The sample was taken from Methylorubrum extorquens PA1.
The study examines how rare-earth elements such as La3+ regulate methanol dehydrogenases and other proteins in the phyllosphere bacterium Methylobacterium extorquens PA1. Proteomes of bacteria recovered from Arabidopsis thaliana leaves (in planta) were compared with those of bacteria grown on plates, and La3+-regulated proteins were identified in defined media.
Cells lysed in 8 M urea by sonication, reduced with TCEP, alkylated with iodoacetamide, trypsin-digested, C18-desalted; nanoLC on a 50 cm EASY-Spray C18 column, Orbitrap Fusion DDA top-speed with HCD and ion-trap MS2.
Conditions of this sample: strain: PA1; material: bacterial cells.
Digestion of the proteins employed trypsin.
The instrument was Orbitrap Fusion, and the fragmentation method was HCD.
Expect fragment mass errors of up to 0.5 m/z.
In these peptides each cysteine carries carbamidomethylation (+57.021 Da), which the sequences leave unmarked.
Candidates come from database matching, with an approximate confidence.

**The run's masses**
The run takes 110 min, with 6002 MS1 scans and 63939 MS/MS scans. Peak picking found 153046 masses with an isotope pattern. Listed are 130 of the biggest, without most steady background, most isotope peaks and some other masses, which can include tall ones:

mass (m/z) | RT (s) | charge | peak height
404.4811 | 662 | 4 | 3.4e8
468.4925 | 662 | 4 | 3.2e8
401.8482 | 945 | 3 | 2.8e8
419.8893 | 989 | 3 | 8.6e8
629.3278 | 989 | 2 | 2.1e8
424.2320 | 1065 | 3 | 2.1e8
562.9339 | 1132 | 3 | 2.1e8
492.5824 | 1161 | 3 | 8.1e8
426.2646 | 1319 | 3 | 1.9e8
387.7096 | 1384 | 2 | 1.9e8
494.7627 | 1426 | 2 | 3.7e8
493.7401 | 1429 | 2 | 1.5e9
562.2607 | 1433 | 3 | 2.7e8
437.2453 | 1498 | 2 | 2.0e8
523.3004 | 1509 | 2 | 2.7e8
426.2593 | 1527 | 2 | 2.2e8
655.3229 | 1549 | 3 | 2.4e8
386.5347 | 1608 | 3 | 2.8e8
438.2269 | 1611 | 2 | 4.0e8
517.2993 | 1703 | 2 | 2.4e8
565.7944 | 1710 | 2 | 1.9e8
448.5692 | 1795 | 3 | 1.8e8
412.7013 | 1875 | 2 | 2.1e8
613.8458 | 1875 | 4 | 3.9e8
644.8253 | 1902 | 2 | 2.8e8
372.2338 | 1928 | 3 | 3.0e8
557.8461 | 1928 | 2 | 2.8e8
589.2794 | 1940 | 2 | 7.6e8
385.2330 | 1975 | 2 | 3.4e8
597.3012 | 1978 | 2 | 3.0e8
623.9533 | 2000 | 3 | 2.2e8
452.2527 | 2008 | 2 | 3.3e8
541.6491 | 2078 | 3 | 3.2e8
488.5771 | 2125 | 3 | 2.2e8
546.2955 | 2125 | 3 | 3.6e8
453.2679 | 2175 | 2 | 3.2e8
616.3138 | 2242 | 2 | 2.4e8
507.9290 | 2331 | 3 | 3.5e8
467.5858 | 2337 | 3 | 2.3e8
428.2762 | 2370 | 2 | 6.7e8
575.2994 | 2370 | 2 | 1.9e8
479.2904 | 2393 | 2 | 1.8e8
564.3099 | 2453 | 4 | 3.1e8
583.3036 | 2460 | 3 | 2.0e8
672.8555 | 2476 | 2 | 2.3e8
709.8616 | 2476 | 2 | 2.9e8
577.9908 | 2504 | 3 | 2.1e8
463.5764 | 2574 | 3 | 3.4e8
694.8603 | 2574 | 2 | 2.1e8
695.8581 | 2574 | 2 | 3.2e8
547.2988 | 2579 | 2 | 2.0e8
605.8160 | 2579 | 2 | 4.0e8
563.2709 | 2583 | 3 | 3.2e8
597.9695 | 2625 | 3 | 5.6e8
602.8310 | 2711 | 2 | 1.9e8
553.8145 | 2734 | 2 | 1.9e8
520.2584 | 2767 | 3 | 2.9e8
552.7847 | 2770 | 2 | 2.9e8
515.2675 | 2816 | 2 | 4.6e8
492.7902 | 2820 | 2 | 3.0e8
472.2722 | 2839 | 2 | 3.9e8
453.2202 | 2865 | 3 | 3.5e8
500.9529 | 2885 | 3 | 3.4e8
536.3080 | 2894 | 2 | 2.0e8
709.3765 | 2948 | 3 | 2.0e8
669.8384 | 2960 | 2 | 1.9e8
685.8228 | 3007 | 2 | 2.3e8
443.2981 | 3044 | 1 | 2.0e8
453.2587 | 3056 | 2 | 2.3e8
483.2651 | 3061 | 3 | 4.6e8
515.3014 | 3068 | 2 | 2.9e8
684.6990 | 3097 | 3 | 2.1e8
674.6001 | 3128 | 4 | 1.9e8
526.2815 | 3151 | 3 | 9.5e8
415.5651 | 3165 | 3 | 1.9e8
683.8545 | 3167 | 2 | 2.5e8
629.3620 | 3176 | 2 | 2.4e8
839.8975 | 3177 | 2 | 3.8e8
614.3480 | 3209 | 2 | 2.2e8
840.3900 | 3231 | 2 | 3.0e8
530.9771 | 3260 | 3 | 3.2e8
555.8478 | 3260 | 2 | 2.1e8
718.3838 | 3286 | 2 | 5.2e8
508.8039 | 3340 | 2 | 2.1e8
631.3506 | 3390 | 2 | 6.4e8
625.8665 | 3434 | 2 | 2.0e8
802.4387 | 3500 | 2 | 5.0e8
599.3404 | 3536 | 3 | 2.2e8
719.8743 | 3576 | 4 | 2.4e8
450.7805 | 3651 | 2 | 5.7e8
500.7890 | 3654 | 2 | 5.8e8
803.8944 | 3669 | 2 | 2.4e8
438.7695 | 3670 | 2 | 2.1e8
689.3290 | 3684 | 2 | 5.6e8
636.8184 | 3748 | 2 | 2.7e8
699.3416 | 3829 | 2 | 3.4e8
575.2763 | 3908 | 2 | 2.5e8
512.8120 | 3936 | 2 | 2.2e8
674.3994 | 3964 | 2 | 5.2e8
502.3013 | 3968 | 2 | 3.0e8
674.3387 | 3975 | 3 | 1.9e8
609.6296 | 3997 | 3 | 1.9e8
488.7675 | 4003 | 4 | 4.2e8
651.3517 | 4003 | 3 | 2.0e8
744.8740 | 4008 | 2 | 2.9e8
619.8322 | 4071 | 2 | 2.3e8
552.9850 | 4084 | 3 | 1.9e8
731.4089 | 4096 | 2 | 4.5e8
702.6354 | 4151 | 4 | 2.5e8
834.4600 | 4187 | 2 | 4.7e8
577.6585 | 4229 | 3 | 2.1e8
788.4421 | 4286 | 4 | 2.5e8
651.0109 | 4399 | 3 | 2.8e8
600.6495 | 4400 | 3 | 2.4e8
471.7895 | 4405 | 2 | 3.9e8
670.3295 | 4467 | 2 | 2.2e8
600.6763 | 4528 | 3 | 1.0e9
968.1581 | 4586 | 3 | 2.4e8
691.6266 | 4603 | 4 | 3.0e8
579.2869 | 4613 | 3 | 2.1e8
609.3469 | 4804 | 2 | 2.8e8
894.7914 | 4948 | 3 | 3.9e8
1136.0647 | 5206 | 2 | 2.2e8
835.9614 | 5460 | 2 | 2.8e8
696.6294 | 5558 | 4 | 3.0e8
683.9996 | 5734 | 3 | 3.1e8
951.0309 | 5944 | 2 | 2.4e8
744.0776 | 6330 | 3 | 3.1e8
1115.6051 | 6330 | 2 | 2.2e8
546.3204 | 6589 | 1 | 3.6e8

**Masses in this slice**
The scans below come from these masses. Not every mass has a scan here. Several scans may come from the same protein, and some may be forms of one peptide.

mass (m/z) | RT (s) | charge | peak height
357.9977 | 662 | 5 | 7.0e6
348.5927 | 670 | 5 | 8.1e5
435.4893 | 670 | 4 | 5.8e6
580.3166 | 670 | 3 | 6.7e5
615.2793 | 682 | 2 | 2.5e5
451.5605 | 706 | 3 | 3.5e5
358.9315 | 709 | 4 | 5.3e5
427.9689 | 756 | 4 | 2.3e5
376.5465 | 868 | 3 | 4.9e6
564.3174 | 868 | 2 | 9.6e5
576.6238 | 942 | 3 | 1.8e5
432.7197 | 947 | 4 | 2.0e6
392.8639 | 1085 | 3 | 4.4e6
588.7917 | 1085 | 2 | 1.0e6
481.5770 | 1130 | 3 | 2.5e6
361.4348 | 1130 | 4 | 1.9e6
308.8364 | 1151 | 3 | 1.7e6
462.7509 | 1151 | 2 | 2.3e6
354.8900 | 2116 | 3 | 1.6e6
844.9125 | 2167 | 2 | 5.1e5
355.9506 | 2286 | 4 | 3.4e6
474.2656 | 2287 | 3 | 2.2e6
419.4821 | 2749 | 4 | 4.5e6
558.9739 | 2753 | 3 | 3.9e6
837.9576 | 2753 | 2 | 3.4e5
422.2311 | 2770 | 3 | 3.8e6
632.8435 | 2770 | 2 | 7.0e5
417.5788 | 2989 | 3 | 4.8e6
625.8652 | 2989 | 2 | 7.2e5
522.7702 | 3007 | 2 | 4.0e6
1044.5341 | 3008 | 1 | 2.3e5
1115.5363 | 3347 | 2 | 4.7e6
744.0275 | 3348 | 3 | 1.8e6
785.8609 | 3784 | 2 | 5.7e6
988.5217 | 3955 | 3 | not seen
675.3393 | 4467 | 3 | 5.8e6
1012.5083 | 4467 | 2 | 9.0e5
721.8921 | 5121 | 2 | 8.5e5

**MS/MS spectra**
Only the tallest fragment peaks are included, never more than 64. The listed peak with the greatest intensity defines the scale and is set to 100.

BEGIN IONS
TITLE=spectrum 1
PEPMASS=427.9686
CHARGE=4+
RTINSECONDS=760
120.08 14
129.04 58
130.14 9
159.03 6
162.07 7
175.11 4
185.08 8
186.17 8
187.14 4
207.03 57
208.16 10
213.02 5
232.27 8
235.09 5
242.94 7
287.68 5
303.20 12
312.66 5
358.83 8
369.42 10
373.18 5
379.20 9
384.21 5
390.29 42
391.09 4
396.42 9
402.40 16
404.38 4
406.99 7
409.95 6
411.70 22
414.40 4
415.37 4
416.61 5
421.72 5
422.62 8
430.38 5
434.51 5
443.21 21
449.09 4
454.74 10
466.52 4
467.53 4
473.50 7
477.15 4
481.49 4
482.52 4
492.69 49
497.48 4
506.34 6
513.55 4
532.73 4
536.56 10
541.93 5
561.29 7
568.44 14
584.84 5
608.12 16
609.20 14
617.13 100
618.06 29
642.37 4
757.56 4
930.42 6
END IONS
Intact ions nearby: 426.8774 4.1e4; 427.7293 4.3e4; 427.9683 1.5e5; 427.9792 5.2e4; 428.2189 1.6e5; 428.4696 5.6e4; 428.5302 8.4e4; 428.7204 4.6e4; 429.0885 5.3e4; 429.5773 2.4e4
Annotated peaks: y12++ at 617.13 | a2 at 207.03 | y15+++ at 492.69 | y12+++ at 411.70 | y8++ at 402.40 | Imm-F at 120.08 | y11++ or b12++ at 568.44 | y3 at 303.20 | y11+++ or b12+++ at 379.20 | b2 at 235.09 | b5 at 477.15 | y1 at 175.11
Best candidate: SFGGKPGFKGGDRDGAR
ID confidence: secure

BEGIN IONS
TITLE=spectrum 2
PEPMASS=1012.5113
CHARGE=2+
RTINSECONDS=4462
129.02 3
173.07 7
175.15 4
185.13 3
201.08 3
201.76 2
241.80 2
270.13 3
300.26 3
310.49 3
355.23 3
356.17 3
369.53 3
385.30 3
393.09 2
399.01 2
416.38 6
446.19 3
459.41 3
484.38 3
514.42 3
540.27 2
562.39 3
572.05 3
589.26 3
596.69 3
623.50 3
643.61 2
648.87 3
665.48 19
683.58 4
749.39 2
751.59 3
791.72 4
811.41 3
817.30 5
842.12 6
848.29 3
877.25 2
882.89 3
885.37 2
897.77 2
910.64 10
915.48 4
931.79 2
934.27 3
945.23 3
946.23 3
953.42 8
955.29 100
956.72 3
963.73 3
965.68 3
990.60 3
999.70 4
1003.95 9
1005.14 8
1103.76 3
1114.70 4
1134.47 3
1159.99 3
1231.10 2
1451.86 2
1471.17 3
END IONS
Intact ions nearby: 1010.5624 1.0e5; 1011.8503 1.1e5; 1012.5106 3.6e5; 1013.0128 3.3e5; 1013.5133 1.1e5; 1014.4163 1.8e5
Annotated peaks: y17++ at 955.29 | y8 at 910.64 | prec-H2O++ at 1003.95 | y15++ at 842.12 | b10 at 1114.70 | b9 at 999.70 | y1 at 175.15 | y3 at 385.30 | a2 at 185.13 | y4 at 514.42 | y13-H2O at 1451.86 | y5 at 643.61
Best candidate: DPEGRPTVFDGLPEELPR
ID confidence: secure

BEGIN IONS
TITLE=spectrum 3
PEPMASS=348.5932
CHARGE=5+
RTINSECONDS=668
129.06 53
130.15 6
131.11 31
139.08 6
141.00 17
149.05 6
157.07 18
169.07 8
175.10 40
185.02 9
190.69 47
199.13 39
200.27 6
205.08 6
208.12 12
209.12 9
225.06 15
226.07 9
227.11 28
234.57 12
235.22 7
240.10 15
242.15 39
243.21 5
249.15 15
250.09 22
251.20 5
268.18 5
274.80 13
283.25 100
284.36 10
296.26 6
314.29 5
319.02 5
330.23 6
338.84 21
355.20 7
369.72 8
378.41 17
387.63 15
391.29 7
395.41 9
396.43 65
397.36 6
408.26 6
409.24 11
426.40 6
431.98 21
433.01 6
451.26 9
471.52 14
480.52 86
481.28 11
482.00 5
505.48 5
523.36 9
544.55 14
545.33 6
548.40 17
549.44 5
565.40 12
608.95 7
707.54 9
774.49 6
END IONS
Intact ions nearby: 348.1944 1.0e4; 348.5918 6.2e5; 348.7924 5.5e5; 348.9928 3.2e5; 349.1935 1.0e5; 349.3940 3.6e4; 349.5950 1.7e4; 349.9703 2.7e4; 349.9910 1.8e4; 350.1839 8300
Annotated peaks: y4++ at 283.25 | y8++ at 480.52 | y6++ at 396.43 | y1 at 175.10 | b2 at 242.15 | y7++ at 431.98 | b2-NH3 at 225.06 | y9++ at 544.55 | y4 at 565.40 | b4-NH3 at 409.24 | b5 or b10++ at 523.36 | y3-NH3 at 451.26 | y10++ at 608.95 | b4 at 426.40 | b4-H2O at 408.26
Best candidate: LQPSPEKPAPEPHRR
ID confidence: secure

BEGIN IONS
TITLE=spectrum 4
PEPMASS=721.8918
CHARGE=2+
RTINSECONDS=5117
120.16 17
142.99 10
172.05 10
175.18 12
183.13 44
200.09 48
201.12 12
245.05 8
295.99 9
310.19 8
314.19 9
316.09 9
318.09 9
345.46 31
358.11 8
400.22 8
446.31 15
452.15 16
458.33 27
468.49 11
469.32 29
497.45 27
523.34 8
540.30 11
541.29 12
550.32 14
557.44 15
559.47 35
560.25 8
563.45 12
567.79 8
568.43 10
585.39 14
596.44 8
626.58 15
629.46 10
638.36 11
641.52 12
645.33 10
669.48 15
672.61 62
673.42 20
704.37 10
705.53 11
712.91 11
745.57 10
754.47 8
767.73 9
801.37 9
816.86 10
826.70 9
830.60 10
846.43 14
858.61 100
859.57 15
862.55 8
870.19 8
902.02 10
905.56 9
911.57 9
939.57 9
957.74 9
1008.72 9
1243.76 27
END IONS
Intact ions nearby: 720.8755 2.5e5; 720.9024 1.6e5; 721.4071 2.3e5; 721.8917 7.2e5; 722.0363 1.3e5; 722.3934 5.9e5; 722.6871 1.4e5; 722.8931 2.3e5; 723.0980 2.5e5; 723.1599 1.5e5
Annotated peaks: y7 at 858.61 | y6 at 672.61 | b2 at 200.09 | b2-NH3 at 183.13 | y5 at 559.47 | y3 at 345.46 | b5-NH3 at 469.32 | y11 at 1243.76 | y4 or a5 at 458.33 | y6 M+1 at 673.42 | y7 M+1 at 859.57 | b6 at 585.39 | y1 at 175.18 | prec-H2O++ at 712.91 | a2 at 172.05 | b6-NH3 at 568.43 | y8-H2O at 939.57 | y8 at 957.74 | b7-NH3 at 754.47
Best candidate: AQGDNVWLTLGLR
ID confidence: secure

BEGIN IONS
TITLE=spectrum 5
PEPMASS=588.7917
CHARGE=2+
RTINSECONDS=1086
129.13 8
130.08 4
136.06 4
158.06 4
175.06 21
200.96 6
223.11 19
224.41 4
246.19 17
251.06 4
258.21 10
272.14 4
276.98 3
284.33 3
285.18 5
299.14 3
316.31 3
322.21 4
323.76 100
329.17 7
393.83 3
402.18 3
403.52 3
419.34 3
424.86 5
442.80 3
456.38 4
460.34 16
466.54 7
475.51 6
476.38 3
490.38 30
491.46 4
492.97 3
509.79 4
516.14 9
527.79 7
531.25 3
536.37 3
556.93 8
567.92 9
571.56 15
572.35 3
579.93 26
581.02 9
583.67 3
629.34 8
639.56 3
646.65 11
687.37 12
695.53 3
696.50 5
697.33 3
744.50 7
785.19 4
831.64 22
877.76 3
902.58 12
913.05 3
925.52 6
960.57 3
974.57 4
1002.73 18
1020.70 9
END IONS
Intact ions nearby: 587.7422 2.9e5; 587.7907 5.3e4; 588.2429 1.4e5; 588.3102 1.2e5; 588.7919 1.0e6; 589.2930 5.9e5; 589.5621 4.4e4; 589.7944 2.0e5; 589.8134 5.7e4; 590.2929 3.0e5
Annotated peaks: y5++ at 323.76 | y4 at 490.38 | prec-H2O++ at 579.93 | y1 at 175.06 | y8++ at 460.34 | y8-NH3 at 902.58 | b7 at 687.37 | b3 at 258.21 | b2 at 129.13 | y5-NH3 at 629.34 | b4 at 329.17 | y6-NH3 at 744.50 | y7++ at 424.86 | y4 M+1 at 491.46 | y2 at 322.21 | a10 at 974.57 | b6 at 531.25
Best candidate: GAEASDRPAFR
ID confidence: secure

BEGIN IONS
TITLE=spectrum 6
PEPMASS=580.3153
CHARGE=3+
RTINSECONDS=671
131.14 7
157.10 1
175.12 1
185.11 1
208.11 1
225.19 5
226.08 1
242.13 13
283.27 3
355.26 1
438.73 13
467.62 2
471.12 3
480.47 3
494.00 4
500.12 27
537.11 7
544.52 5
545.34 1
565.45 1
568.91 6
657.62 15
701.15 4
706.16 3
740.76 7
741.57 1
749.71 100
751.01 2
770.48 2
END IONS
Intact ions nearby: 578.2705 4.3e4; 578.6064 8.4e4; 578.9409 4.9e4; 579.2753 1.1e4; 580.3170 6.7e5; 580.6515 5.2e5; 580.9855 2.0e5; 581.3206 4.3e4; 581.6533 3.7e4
The same neutral mass as scan 3, in a different charge state and at about the same time. The peaks in common include that scan's b2, y4++, y8++ and y9++.
Annotated peaks: y13++ at 749.71 | y13+++ at 500.12 | y11++ at 657.62 | y11+++ at 438.73 | b2 at 242.13 | y9++ at 544.52 | b2-NH3 at 225.19 | y12++ at 701.15 | y8++ at 480.47 | y4++ at 283.27
Best candidate: LQPSPEKPAPEPHRR
ID confidence: secure

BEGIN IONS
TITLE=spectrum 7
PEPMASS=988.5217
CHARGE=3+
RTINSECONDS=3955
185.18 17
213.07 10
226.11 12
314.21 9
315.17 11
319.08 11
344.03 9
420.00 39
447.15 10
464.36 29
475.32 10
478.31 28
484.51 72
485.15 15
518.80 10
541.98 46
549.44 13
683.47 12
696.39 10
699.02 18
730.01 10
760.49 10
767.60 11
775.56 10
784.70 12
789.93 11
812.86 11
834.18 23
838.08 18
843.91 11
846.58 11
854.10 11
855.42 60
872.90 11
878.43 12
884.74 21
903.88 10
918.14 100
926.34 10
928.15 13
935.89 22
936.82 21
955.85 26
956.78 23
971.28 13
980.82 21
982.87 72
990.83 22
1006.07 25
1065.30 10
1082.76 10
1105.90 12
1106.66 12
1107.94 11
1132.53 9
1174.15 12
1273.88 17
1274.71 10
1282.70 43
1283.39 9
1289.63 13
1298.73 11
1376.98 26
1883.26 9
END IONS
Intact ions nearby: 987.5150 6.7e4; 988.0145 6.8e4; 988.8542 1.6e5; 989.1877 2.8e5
Annotated peaks: y25+++ or y16-H2O++ at 918.14 | prec-H2O+++ at 982.87 | y8++ at 484.51 | y23+++ at 855.42 | y9++ at 541.98 | y7++ at 420.00 | y26+++ at 955.85 | y14++ at 834.18 | a2 at 185.18 | b9-NH3 or y24-H2O+++ at 878.43 | b2 at 213.07 | y9 at 1082.76 | b3 at 314.21 | y20-H2O++ at 1132.53
Best candidate: VLTSPAINVTDADRITVDDEPLPARER
ID confidence: probable

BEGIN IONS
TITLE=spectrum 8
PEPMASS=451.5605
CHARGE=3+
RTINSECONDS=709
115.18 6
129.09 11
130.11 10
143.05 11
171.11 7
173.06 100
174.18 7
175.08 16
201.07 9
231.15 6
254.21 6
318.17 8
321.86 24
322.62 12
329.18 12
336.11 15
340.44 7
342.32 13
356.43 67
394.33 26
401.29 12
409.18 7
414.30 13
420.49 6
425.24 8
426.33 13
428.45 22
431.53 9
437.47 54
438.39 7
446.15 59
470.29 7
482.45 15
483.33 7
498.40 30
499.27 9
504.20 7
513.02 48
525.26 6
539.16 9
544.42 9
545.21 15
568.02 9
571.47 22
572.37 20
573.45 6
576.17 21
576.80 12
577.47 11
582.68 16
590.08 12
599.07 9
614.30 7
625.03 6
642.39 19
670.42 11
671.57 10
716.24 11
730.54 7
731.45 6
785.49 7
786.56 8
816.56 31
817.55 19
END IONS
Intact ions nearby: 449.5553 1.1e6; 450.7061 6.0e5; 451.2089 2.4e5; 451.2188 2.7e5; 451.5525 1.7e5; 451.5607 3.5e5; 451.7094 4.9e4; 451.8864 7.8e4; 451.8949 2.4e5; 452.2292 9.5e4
Annotated peaks: b1 at 173.06 | y6++ at 356.43 | y9++ at 513.02 | y4 at 498.40 | b5++ at 321.86 | b7++ at 428.45 | b5 at 642.39 | y1 at 175.08 | b3 at 426.33 | b10++ at 590.08 | b2 at 329.18 | y3 at 401.29 | y4 M+1 at 499.27 | b3-NH3 at 409.18 | b9++ at 525.26
Best candidate: (+43.01)-ERPSEGRPPER
ID confidence: probable

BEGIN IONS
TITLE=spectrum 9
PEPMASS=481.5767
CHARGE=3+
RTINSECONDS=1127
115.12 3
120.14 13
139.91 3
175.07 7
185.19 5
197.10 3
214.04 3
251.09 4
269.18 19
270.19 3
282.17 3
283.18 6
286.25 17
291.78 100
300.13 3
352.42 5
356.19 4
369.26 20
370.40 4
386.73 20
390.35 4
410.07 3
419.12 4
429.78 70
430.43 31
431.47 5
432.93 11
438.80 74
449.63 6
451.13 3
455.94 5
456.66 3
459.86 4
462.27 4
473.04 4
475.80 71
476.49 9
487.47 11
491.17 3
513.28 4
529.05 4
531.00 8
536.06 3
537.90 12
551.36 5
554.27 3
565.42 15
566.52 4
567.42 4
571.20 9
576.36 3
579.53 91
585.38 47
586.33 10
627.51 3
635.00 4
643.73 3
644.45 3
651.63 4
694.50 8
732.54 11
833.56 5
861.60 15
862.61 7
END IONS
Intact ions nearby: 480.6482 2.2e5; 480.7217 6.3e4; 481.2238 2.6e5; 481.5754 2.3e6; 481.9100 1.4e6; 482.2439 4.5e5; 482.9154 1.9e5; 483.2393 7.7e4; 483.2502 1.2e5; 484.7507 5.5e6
Annotated peaks: y5++ at 291.78 | y10++ at 579.53 | y11+++ at 438.80 | prec-H2O+++ at 475.80 | y7++ at 429.78 | b5 at 585.38 | y10+++ at 386.73 | y3 at 369.26 | b2-NH3 at 269.18 | b2 at 286.25 | y5-NH3 at 565.42 | b7 at 861.60 | Imm-F at 120.14 | b9++ at 537.90 | y8++ at 487.47 | b6 at 732.54 | y6-NH3 at 694.50 | y9++ at 531.00 | b7 M+1 at 862.61 | y1 at 175.07 | y5-NH3 M+1 at 566.52 | b8++ at 459.86 | y3 M+1 at 370.40 | b11++ at 635.00
Best candidate: ERPSDFEGRPPR
ID confidence: secure

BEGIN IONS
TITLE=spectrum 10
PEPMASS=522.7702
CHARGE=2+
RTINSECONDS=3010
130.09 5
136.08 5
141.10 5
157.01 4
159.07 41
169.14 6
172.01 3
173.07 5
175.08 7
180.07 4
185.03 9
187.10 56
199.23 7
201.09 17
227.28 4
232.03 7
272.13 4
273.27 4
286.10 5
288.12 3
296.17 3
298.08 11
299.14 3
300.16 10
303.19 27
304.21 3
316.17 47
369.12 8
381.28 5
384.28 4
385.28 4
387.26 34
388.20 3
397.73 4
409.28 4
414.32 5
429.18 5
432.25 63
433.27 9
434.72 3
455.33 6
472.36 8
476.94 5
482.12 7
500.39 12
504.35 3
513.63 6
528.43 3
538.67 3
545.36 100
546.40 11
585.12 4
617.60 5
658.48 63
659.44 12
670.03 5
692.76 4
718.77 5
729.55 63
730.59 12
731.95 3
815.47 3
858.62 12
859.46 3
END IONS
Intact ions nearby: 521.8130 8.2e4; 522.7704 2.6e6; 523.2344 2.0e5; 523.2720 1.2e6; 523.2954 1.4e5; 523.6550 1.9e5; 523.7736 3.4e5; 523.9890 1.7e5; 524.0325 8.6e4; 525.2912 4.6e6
Annotated peaks: y5 at 545.36 | y6 at 658.48 | y7 at 729.55 | y4 at 432.25 | b2 at 187.10 | b3 at 316.17 | a2 at 159.07 | b4 at 387.26 | y3 at 303.19 | b5 at 500.39 | y8 at 858.62 | y7 M+1 at 730.59 | y6 M+1 at 659.44 | b3-H2O at 298.08 | y5 M+1 at 546.40 | y4 M+1 at 433.27 | b4-H2O at 369.12 | y1 at 175.08 | b2-H2O at 169.14 | y4-H2O at 414.32 | a3 at 288.12 | y5-NH3 at 528.43 | y8 M+1 at 859.46 | b4 M+1 at 388.20
Best candidate: DAEALIEAGR
ID confidence: secure

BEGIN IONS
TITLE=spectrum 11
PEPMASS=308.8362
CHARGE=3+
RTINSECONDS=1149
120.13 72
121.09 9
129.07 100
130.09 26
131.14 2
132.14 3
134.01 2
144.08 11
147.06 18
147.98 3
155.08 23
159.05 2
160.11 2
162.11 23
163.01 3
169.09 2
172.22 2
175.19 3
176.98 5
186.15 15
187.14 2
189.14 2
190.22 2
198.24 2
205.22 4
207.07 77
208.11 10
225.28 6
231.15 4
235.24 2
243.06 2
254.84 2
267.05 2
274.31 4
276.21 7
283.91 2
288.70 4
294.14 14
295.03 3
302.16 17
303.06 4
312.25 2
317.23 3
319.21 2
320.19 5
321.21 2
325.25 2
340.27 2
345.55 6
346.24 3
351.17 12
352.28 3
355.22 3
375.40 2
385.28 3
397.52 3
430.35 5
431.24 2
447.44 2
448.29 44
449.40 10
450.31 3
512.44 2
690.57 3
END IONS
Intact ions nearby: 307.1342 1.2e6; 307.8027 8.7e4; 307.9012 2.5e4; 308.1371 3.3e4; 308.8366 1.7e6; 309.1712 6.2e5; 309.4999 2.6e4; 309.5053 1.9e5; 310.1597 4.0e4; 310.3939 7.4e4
Annotated peaks: y1-H2O at 129.07 | a2 at 207.07 | Imm-F at 120.13 | y4 at 448.29 | y1 at 147.06 | y2 at 294.14 | y3 at 351.17 | y4 M+1 at 449.40 | y5++ at 288.70 | y3 M+1 at 352.28 | y6++ at 317.23
Best candidate: SFGGKPGFK
ID confidence: secure

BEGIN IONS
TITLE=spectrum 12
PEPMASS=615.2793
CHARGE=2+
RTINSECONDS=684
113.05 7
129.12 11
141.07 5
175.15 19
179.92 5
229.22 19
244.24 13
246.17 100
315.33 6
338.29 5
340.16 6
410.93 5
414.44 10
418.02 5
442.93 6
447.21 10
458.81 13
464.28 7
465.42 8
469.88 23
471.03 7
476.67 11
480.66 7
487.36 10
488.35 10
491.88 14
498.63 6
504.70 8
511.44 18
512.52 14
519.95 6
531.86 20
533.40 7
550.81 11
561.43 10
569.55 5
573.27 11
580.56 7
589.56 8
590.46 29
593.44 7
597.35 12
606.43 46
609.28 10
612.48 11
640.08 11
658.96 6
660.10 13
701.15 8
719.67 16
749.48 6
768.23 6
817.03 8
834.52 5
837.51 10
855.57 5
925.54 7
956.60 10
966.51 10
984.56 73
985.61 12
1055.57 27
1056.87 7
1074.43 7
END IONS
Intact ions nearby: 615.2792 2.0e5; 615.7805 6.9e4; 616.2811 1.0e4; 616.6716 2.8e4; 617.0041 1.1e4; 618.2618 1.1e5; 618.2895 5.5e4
Annotated peaks: y2 at 246.17 | b10 at 984.56 | prec-H2O++ at 606.43 | y6 at 590.46 | b11 at 1055.57 | y2-NH3 at 229.22 | y1 at 175.15 | b5 at 511.44 | y7 at 719.67 | b10 M+1 at 985.61 | b9-H2O at 837.51 | b10-H2O at 966.51 | y5 at 533.40 | y8 at 834.52 | a2 at 141.07 | b9 at 855.57 | y8++ at 418.02
Best candidate: (-17.03)-QGARDEGASEAR
ID confidence: secure

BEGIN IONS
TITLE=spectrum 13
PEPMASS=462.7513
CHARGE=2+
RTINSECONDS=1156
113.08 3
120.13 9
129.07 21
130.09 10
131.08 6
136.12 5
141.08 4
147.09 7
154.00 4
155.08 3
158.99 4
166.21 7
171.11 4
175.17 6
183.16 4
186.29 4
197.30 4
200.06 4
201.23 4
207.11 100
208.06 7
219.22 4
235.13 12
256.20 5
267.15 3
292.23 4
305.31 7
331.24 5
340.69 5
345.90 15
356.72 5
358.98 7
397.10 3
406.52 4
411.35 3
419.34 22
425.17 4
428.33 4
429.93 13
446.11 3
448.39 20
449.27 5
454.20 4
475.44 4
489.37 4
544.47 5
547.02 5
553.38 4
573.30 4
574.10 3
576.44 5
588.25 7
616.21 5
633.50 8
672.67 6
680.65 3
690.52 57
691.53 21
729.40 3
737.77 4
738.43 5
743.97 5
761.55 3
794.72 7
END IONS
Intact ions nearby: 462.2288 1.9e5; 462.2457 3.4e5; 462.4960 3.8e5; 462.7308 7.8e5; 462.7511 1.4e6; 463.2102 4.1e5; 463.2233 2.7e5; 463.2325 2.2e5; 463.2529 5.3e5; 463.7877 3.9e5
Annotated peaks: a2 at 207.11 | y7 at 690.52 | y8++ at 419.34 | y1-H2O at 129.07 | y7 M+1 at 691.53 | y4 at 448.39 | y7++ at 345.90 | b2 at 235.13 | Imm-F at 120.13 | y6 at 633.50 | y4 M+1 at 449.27 | b4-H2O at 331.24 | y5 at 576.44 | b3 at 292.23 | b8-NH3 at 761.55
Best candidate: SFGGKPGFK
ID confidence: secure

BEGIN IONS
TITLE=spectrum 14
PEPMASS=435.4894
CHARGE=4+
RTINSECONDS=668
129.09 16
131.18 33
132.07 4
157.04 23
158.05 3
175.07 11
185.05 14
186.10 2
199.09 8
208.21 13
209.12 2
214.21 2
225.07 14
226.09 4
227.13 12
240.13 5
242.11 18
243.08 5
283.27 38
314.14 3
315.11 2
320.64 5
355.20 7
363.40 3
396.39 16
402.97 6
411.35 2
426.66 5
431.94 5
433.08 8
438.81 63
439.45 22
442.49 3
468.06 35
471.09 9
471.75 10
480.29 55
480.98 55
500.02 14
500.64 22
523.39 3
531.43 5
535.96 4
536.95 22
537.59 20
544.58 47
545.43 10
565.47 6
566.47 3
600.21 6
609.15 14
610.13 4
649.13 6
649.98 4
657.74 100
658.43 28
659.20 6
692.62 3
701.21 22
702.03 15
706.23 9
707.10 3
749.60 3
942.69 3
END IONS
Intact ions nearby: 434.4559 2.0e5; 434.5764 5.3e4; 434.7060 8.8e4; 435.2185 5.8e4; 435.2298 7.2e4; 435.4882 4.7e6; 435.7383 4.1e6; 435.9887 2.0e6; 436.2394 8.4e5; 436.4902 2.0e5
The same neutral mass as scan 3, in a different charge state and at about the same time. Shared peaks include scan 3's y1, y4, y4++, y6++, y7++, y8++, y9++ and y10++.
Annotated peaks: y11++ at 657.74 | y11+++ at 438.81 | y8++ at 480.29 | y9++ at 544.58 | y4++ at 283.27 | y3 or y12+++ at 468.06 | b8++ at 439.45 | y12++ at 701.21 | b2 at 242.11 | y6++ at 396.39 | y13+++ at 500.02 | y10++ at 609.15 | b2-NH3 at 225.07 | y1 at 175.07 | y4 at 565.47 | y7++ at 431.94 | y13++ at 749.60 | y4 M+1 at 566.47 | a2 at 214.21
Best candidate: LQPSPEKPAPEPHRR
ID confidence: secure

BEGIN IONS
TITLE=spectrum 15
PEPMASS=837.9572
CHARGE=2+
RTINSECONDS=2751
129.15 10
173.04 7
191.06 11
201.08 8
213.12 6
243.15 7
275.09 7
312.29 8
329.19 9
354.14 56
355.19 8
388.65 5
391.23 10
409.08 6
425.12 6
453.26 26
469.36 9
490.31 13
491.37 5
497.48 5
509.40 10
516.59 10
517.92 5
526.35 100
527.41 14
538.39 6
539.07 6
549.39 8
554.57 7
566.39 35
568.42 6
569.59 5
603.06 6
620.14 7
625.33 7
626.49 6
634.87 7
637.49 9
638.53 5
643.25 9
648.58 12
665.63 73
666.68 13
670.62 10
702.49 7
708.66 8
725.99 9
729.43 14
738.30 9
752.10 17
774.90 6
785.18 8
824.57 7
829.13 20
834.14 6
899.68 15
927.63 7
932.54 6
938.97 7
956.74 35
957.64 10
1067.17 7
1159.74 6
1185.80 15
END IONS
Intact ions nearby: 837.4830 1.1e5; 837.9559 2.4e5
Annotated peaks: y8 at 956.74 | prec-H2O++ at 829.13 | y10 at 1185.80 | b5 at 490.31 | b4 at 391.23 | y1-H2O at 129.15 | y4 at 516.59 | y8 M+1 at 957.64 | y11++ at 643.25 | b2-H2O at 201.08 | b7-NH3 at 702.49 | b11 at 1159.74 | b5 M+1 at 491.37
Best candidate: AFGDVTQPDLDKLKK
ID confidence: probable

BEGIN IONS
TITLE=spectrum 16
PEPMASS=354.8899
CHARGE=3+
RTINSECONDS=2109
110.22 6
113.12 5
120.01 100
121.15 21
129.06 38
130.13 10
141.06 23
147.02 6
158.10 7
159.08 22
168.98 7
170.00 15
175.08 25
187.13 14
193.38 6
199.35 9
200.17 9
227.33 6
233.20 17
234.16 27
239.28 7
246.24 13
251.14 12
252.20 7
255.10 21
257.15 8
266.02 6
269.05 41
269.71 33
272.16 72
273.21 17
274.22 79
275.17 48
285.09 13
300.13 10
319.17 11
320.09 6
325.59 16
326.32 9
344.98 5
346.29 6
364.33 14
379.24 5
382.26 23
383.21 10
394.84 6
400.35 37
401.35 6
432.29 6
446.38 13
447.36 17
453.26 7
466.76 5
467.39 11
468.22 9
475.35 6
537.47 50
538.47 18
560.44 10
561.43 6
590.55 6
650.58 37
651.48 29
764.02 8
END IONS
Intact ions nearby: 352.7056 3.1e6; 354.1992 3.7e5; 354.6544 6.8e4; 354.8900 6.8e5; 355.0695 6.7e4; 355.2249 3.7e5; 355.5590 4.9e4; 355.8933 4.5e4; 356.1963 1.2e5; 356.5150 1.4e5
Annotated peaks: y2 at 272.16 | y4 at 537.47 | y4++ at 269.05 | y3 at 400.35 | y5 at 650.58 | y1 at 175.08 | y6++ or y3-H2O at 382.26 | Imm-W at 159.08 | y4 M+1 at 538.47 | b2 at 300.13 | y1-NH3 at 158.10 | Imm-H at 110.22 | y7++ at 475.35 | y3 M+1 at 401.35
Best candidate: LWLLHKPR
ID confidence: secure

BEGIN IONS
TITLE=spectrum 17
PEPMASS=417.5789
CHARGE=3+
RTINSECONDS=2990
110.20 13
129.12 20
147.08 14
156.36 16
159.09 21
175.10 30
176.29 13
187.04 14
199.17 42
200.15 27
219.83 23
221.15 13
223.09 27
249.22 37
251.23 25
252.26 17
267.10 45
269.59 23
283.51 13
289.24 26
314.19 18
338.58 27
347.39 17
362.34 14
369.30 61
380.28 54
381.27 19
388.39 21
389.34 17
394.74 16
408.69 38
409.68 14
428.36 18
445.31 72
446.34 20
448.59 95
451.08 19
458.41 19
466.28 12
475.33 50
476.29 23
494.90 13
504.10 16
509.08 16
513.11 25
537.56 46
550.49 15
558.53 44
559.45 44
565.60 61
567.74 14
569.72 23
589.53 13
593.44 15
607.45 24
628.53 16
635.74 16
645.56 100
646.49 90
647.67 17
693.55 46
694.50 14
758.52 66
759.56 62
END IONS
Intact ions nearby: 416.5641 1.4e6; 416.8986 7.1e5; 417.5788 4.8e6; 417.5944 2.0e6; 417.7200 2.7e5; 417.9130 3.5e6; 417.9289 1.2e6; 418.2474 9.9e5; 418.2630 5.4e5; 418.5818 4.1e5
Annotated peaks: y6 at 645.56 | y8++ at 448.59 | y7 at 758.52 | y4 at 475.33 | a2 at 199.17 | y1 at 175.10 | y2 at 289.24 | y9++ at 513.11 | y3 at 388.39 | Imm-H at 110.20
Best candidate: ILEHLGLSVNR
ID confidence: secure

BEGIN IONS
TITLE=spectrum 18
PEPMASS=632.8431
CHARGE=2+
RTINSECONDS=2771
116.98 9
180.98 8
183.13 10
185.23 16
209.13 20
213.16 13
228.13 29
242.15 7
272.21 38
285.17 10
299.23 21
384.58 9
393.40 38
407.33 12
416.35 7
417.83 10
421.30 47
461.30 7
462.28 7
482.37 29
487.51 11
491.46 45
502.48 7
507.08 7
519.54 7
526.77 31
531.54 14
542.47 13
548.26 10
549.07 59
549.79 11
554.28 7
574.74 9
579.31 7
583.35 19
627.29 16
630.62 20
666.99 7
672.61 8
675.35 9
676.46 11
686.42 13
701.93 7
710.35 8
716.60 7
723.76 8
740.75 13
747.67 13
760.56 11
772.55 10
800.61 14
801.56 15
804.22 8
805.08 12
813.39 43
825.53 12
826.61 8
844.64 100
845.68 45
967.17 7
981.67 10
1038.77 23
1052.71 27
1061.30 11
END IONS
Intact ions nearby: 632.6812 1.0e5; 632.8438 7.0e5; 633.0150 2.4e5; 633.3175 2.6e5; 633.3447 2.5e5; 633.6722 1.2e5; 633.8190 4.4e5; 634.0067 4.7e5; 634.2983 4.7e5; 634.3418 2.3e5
Annotated peaks: y7 at 844.64 | b4 at 421.30 | y7 M+1 at 845.68 | y8++ at 491.46 | a4 at 393.40 | y9++ at 526.77 | y9 at 1052.71 | a2 at 185.23 | y4 at 531.54 | y6 at 747.67 | b2 at 213.16 | y8 at 981.67 | b7-H2O at 716.60
Best candidate: VIAHPDTGWLR
ID confidence: secure

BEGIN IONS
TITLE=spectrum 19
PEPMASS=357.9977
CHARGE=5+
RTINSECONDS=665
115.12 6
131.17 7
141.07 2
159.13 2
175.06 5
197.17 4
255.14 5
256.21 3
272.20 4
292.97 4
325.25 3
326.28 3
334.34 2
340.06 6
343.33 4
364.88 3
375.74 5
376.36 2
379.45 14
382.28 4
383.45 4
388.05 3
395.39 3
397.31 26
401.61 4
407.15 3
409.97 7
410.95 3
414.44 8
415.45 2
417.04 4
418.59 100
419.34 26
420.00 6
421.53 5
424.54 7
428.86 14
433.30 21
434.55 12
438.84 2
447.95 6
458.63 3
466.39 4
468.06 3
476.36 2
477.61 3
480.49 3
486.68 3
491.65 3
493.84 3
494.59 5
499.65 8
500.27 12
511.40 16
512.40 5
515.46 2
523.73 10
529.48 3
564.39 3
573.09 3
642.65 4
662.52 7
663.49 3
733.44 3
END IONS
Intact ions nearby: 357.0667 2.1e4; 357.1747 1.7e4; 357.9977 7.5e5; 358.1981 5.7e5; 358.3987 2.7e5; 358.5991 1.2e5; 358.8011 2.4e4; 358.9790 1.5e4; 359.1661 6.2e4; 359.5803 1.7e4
Annotated peaks: y8++ or b9++ at 418.59 | y4-NH3 at 397.31 | y5 at 511.40 | y4 at 414.44 | b2 at 115.12 | y5 M+1 at 512.40 | y3 at 343.33 | y2 at 272.20 | y4 M+1 at 415.45
Best candidate: GGSAGRPPRDPARPAAPR
ID confidence: secure

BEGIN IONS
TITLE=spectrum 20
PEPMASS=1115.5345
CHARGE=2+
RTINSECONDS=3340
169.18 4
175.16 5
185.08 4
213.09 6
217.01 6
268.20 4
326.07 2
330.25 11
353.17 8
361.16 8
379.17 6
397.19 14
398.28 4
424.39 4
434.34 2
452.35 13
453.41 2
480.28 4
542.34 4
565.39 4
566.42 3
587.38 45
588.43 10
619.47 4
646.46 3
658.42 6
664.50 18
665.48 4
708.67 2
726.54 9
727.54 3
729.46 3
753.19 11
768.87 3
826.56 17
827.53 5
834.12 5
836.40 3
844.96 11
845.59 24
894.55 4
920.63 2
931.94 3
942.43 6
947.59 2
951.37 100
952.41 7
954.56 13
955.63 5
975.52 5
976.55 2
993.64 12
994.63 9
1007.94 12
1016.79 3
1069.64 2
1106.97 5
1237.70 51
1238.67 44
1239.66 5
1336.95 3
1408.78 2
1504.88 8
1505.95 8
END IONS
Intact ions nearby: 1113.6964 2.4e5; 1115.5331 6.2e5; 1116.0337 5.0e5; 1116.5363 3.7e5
Annotated peaks: y19++ at 951.37 | y12 at 1237.70 | y5 at 587.38 | y12 M+1 at 1238.67 | y8 at 826.56 | y9 at 954.56 | y20++ at 1007.94 | b10 at 993.64 | b3 at 330.25 | y17++ at 844.96 | y15++ at 753.19 | y5 M+1 at 588.43 | b10 M+1 at 994.63 | b7 at 726.54 | y15 at 1504.88 | y15 M+1 at 1505.95 | y3 at 361.16 | y6 at 658.42 | y9 M+1 at 955.63 | y8 M+1 at 827.53 | b10-H2O at 975.52 | y1 at 175.16 | b5 at 542.34 | b9 at 894.55 | y12++ at 619.47 | b7 M+1 at 727.54 | y7 at 729.46 | y10 at 1069.64
Best candidate: TDIPDPSPAVPADQPAAPEGER
ID confidence: secure

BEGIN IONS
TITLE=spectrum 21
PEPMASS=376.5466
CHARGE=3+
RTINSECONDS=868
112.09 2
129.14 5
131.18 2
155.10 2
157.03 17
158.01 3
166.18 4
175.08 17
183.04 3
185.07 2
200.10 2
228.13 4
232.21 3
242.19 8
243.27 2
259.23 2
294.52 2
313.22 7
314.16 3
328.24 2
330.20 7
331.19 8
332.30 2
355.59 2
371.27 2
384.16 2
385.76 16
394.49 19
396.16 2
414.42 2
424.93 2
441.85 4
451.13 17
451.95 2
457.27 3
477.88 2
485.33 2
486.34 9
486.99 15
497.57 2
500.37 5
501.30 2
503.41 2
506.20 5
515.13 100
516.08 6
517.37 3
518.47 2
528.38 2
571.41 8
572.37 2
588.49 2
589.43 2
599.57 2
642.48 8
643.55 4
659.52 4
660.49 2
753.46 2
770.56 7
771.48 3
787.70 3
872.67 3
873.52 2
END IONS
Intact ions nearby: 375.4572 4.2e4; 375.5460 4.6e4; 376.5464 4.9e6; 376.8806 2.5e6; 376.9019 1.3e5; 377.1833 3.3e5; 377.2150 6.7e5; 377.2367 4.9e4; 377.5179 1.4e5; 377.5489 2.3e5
Annotated peaks: y10++ at 515.13 | y7++ at 394.49 | b2 at 157.03 | y1 at 175.08 | y8++ at 451.13 | y9++ at 486.34 | y2 at 331.19 | y6++ at 330.20 | a2 at 129.14 | b3 at 228.13 | y4 at 517.37 | a3 at 200.10
Best candidate: VGAIQAAGERR
ID confidence: secure

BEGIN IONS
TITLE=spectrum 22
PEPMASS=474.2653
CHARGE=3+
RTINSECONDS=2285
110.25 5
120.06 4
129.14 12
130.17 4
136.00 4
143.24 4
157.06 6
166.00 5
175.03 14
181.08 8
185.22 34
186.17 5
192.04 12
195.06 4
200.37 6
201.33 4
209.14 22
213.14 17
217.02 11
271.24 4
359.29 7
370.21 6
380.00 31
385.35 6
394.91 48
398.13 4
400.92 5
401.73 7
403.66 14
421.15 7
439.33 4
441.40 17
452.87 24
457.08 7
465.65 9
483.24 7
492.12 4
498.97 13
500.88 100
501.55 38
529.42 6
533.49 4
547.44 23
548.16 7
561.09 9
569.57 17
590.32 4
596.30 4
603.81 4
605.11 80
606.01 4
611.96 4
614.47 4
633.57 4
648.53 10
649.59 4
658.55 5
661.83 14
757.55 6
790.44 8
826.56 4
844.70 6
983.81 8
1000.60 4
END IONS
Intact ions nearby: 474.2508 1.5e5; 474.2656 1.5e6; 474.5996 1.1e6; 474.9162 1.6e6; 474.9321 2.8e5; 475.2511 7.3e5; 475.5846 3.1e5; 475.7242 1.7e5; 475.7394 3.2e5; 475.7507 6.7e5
Compared with scan 18, this peptide measures about 156.10 Da heavier. Recurring here: scan 18's b2 and b4. Shifted by that mass, divided by the ion's charge: that scan's y7 to 1000.60 (y8 here), y8++ to 569.57 (y9++ here), y9++ to 605.11 (y10++ here).
Annotated peaks: y8++ at 500.88 | y10++ at 605.11 | y6++ at 394.91 | a2 at 185.22 | y9+++ at 380.00 | b2 at 213.14 | y11+++ at 441.40 | y9++ at 569.57 | y1 at 175.03 | y10+++ at 403.66 | y11++ at 661.83 | b4 at 421.15 | Imm-H at 110.25 | b2-H2O at 195.06 | y8 at 1000.60
Best candidate: VIAHPDTGWLRR
ID confidence: secure

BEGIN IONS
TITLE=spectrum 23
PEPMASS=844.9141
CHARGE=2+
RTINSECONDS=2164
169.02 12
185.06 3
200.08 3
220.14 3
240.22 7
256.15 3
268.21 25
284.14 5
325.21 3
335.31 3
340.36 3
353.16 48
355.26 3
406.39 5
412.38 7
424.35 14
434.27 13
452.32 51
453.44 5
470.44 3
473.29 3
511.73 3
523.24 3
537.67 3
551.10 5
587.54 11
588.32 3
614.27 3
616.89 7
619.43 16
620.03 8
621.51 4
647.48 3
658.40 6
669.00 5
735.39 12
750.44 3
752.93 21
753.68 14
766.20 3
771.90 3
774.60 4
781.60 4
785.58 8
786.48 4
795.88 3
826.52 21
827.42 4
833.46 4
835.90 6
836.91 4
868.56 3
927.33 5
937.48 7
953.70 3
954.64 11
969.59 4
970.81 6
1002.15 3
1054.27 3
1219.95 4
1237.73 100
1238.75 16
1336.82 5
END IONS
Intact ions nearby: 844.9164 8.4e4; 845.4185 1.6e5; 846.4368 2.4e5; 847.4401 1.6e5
Relative to scan 20, the neutral mass is about 541.24 Da lighter. Recurring here: that scan's y5, y6, y8, y9, y12, y12++ and y15++. Shifted by that mass: scan 20's b7 to 185.06 (b2 here), b9 to 353.16 (b4 here), b10 to 452.32 (b5 here).
Annotated peaks: y12 at 1237.73 | b5 at 452.32 | b4 at 353.16 | y15++ at 752.93 | y8 at 826.52 | y12 M+1 at 1238.75 | y12++ at 619.43 | a5 at 424.35 | b5-H2O at 434.27 | b8 at 735.39 | y9 at 954.64 | y5 at 587.54 | y9-NH3 at 937.48 | y6 at 658.40 | y13++ at 669.00 | b5 M+1 at 453.44 | y13 at 1336.82 | y8 M+1 at 827.42 | a4 at 325.21 | b4-H2O at 335.31 | y4-NH3 at 473.29 | b2 at 185.06
Best candidate: PSPAVPADQPAAPEGER
ID confidence: secure

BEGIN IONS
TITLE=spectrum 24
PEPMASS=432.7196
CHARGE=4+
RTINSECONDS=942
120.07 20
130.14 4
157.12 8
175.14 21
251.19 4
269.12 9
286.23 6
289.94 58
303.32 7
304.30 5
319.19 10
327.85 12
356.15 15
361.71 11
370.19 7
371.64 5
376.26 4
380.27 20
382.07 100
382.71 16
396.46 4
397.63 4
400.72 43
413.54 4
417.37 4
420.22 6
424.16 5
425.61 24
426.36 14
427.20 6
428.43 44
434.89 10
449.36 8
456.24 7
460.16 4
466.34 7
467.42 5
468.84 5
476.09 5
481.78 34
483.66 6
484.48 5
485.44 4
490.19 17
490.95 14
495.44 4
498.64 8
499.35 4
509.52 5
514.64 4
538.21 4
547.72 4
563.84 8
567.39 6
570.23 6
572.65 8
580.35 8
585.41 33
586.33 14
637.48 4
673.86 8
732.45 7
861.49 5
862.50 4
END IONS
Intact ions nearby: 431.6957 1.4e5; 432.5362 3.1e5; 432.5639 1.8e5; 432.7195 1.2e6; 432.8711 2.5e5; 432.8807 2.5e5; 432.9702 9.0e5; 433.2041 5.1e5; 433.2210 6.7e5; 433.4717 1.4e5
Against scan 9, the neutral mass is about 285.14 Da heavier. The peaks in common include scan 9's b5, b6, b7 and y1. Shifted by that mass, divided by the ion's charge: scan 9's y10+++ to 481.78 (y12+++ here).
Annotated peaks: y9+++ at 382.07 | y7+++ at 289.94 | prec-H2O++++ at 428.43 | y12+++ at 481.78 | b5 at 585.41 | y7-H2O++ or y7-NH3++ at 425.61 | y1 at 175.14 | Imm-F at 120.07 | y5++ at 327.85 | b2-NH3 at 269.12 | y1-H2O at 157.12 | y8++ at 498.64 | b6 at 732.45 | b7 at 861.49
Best candidate: ERPSDFEGRPPRER
ID confidence: secure

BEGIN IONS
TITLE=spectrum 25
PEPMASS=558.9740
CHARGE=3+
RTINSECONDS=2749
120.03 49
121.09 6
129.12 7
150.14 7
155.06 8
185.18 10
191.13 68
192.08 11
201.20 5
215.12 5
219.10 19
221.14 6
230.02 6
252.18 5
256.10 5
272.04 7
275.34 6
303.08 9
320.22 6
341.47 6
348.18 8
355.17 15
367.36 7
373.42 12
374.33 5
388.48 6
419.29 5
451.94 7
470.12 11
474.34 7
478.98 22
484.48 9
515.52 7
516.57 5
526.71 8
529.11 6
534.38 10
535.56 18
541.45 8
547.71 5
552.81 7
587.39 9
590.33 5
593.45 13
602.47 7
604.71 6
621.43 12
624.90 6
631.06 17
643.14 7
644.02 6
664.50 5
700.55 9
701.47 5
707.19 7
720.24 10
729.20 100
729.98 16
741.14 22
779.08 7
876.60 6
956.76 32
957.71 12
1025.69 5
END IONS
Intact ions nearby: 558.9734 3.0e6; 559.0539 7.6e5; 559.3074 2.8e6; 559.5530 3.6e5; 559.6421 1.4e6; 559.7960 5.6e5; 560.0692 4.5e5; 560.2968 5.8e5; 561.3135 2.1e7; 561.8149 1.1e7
Annotated peaks: y13++ at 729.20 | a2 at 191.13 | Imm-F at 120.03 | y8 at 956.76 | y8++ at 478.98 | b2 at 219.10 | y14+++ at 535.56 | y10++ at 593.45 | y8 M+1 at 957.71 | y8-H2O++ or y8-NH3++ at 470.12 | y13-H2O++ or y13-NH3++ at 720.24 | y12++ at 700.55 | y11++ at 643.14 | y2 at 275.34
Best candidate: AFGDVTQPDLDKLKK
ID confidence: secure

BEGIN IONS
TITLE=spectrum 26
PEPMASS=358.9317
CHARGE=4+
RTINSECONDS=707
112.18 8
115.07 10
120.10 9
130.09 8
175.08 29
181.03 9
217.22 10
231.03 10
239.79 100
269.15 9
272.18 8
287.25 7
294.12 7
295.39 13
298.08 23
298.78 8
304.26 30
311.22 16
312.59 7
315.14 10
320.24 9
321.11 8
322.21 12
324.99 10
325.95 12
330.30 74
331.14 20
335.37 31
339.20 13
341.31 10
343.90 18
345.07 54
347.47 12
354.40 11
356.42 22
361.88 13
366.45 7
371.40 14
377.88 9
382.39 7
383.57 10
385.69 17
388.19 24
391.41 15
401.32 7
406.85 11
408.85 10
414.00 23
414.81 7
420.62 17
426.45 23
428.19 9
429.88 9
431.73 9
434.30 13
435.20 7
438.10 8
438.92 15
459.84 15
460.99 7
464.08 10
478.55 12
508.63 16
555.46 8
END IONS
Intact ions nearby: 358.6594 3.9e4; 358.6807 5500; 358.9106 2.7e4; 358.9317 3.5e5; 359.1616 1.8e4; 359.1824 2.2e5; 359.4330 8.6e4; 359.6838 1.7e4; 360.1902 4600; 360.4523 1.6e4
Annotated peaks: y3++ at 239.79 | y8+++ at 345.07 | y1 at 175.08 | b6++ at 356.42 | y5++ at 361.88 | Imm-F at 120.10 | b3 at 401.32
Best candidate: DERPGRDEFRR
ID confidence: favoured

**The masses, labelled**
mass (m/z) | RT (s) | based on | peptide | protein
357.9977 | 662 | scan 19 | GGSAGRPPRDPARPAAPR | Pseudouridine synthase (A0AAX3WC06)
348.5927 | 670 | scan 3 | LQPSPEKPAPEPHRR | Pseudouridine synthase (A0AAX3WC06)
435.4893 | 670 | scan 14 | LQPSPEKPAPEPHRR | Pseudouridine synthase (A0AAX3WC06)
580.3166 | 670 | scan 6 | LQPSPEKPAPEPHRR | Pseudouridine synthase (A0AAX3WC06)
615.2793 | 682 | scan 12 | (-17.03)-QGARDEGASEAR | Pseudouridine synthase (A0AAX3WC06)
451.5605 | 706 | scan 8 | (+43.01)-ERPSEGRPPER | Pseudouridine synthase (A0AAX3WC06)
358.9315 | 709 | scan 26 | DERPGRDEFRR (uncertain) | Pseudouridine synthase (A0AAX3WC06), if the peptide is right
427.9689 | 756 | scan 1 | SFGGKPGFKGGDRDGAR | Pseudouridine synthase (A0AAX3WC06)
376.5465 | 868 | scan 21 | VGAIQAAGERR | Pseudouridine synthase (A0AAX3WC06)
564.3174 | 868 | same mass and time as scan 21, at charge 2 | VGAIQAAGERR | Pseudouridine synthase (A0AAX3WC06)
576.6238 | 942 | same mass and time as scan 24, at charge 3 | ERPSDFEGRPPRER | Pseudouridine synthase (A0AAX3WC06)
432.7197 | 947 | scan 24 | ERPSDFEGRPPRER | Pseudouridine synthase (A0AAX3WC06)
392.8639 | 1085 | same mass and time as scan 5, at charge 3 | GAEASDRPAFR | Pseudouridine synthase (A0AAX3WC06)
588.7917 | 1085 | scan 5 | GAEASDRPAFR | Pseudouridine synthase (A0AAX3WC06)
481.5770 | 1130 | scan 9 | ERPSDFEGRPPR | Pseudouridine synthase (A0AAX3WC06)
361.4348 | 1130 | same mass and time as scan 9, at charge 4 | ERPSDFEGRPPR | Pseudouridine synthase (A0AAX3WC06)
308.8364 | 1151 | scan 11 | SFGGKPGFK | Pseudouridine synthase (A0AAX3WC06)
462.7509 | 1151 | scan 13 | SFGGKPGFK | Pseudouridine synthase (A0AAX3WC06)
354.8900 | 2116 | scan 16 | LWLLHKPR | Pseudouridine synthase (A0AAX3WC06)
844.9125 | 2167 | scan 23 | PSPAVPADQPAAPEGER | a variant or close relative of Pseudouridine synthase (A0AAX3WC06)
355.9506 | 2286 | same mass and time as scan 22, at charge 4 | VIAHPDTGWLRR | Pseudouridine synthase (A0AAX3WC06)
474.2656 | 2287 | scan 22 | VIAHPDTGWLRR | Pseudouridine synthase (A0AAX3WC06)
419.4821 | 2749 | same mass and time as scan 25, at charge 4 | AFGDVTQPDLDKLKK | Pseudouridine synthase (A0AAX3WC06)
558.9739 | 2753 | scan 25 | AFGDVTQPDLDKLKK | Pseudouridine synthase (A0AAX3WC06)
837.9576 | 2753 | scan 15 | AFGDVTQPDLDKLKK | Pseudouridine synthase (A0AAX3WC06)
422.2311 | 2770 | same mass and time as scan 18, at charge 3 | VIAHPDTGWLR | Pseudouridine synthase (A0AAX3WC06)
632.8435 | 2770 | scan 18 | VIAHPDTGWLR | Pseudouridine synthase (A0AAX3WC06)
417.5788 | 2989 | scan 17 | ILEHLGLSVNR | Pseudouridine synthase (A0AAX3WC06)
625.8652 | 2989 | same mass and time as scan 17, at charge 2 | ILEHLGLSVNR | Pseudouridine synthase (A0AAX3WC06)
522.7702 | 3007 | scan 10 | DAEALIEAGR | Pseudouridine synthase (A0AAX3WC06)
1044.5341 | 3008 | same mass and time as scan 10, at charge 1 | DAEALIEAGR | Pseudouridine synthase (A0AAX3WC06)
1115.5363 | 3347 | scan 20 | TDIPDPSPAVPADQPAAPEGER | a variant or close relative of Pseudouridine synthase (A0AAX3WC06)
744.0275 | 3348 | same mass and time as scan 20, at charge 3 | TDIPDPSPAVPADQPAAPEGER | a variant or close relative of Pseudouridine synthase (A0AAX3WC06)
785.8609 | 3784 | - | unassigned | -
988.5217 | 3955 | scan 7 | VLTSPAINVTDADRITVDDEPLPARER | Pseudouridine synthase (A0AAX3WC06)
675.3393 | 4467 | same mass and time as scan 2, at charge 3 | DPEGRPTVFDGLPEELPR | Pseudouridine synthase (A0AAX3WC06)
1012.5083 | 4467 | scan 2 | DPEGRPTVFDGLPEELPR | Pseudouridine synthase (A0AAX3WC06)
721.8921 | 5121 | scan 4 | AQGDNVWLTLGLR | Pseudouridine synthase (A0AAX3WC06)

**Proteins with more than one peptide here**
- Scans 1, 2, 3, 4, 5, 6, 7, 8, 9, 10, 11, 12, 13, 14, 15, 16, 17, 18, 19, 20, 21, 22, 23, 24 and 25: 21 peptides of Pseudouridine synthase (KEC54_21785, A0AAX3WC06, Methylorubrum extorquens) or of its close relatives. Scan 26 may belong here too.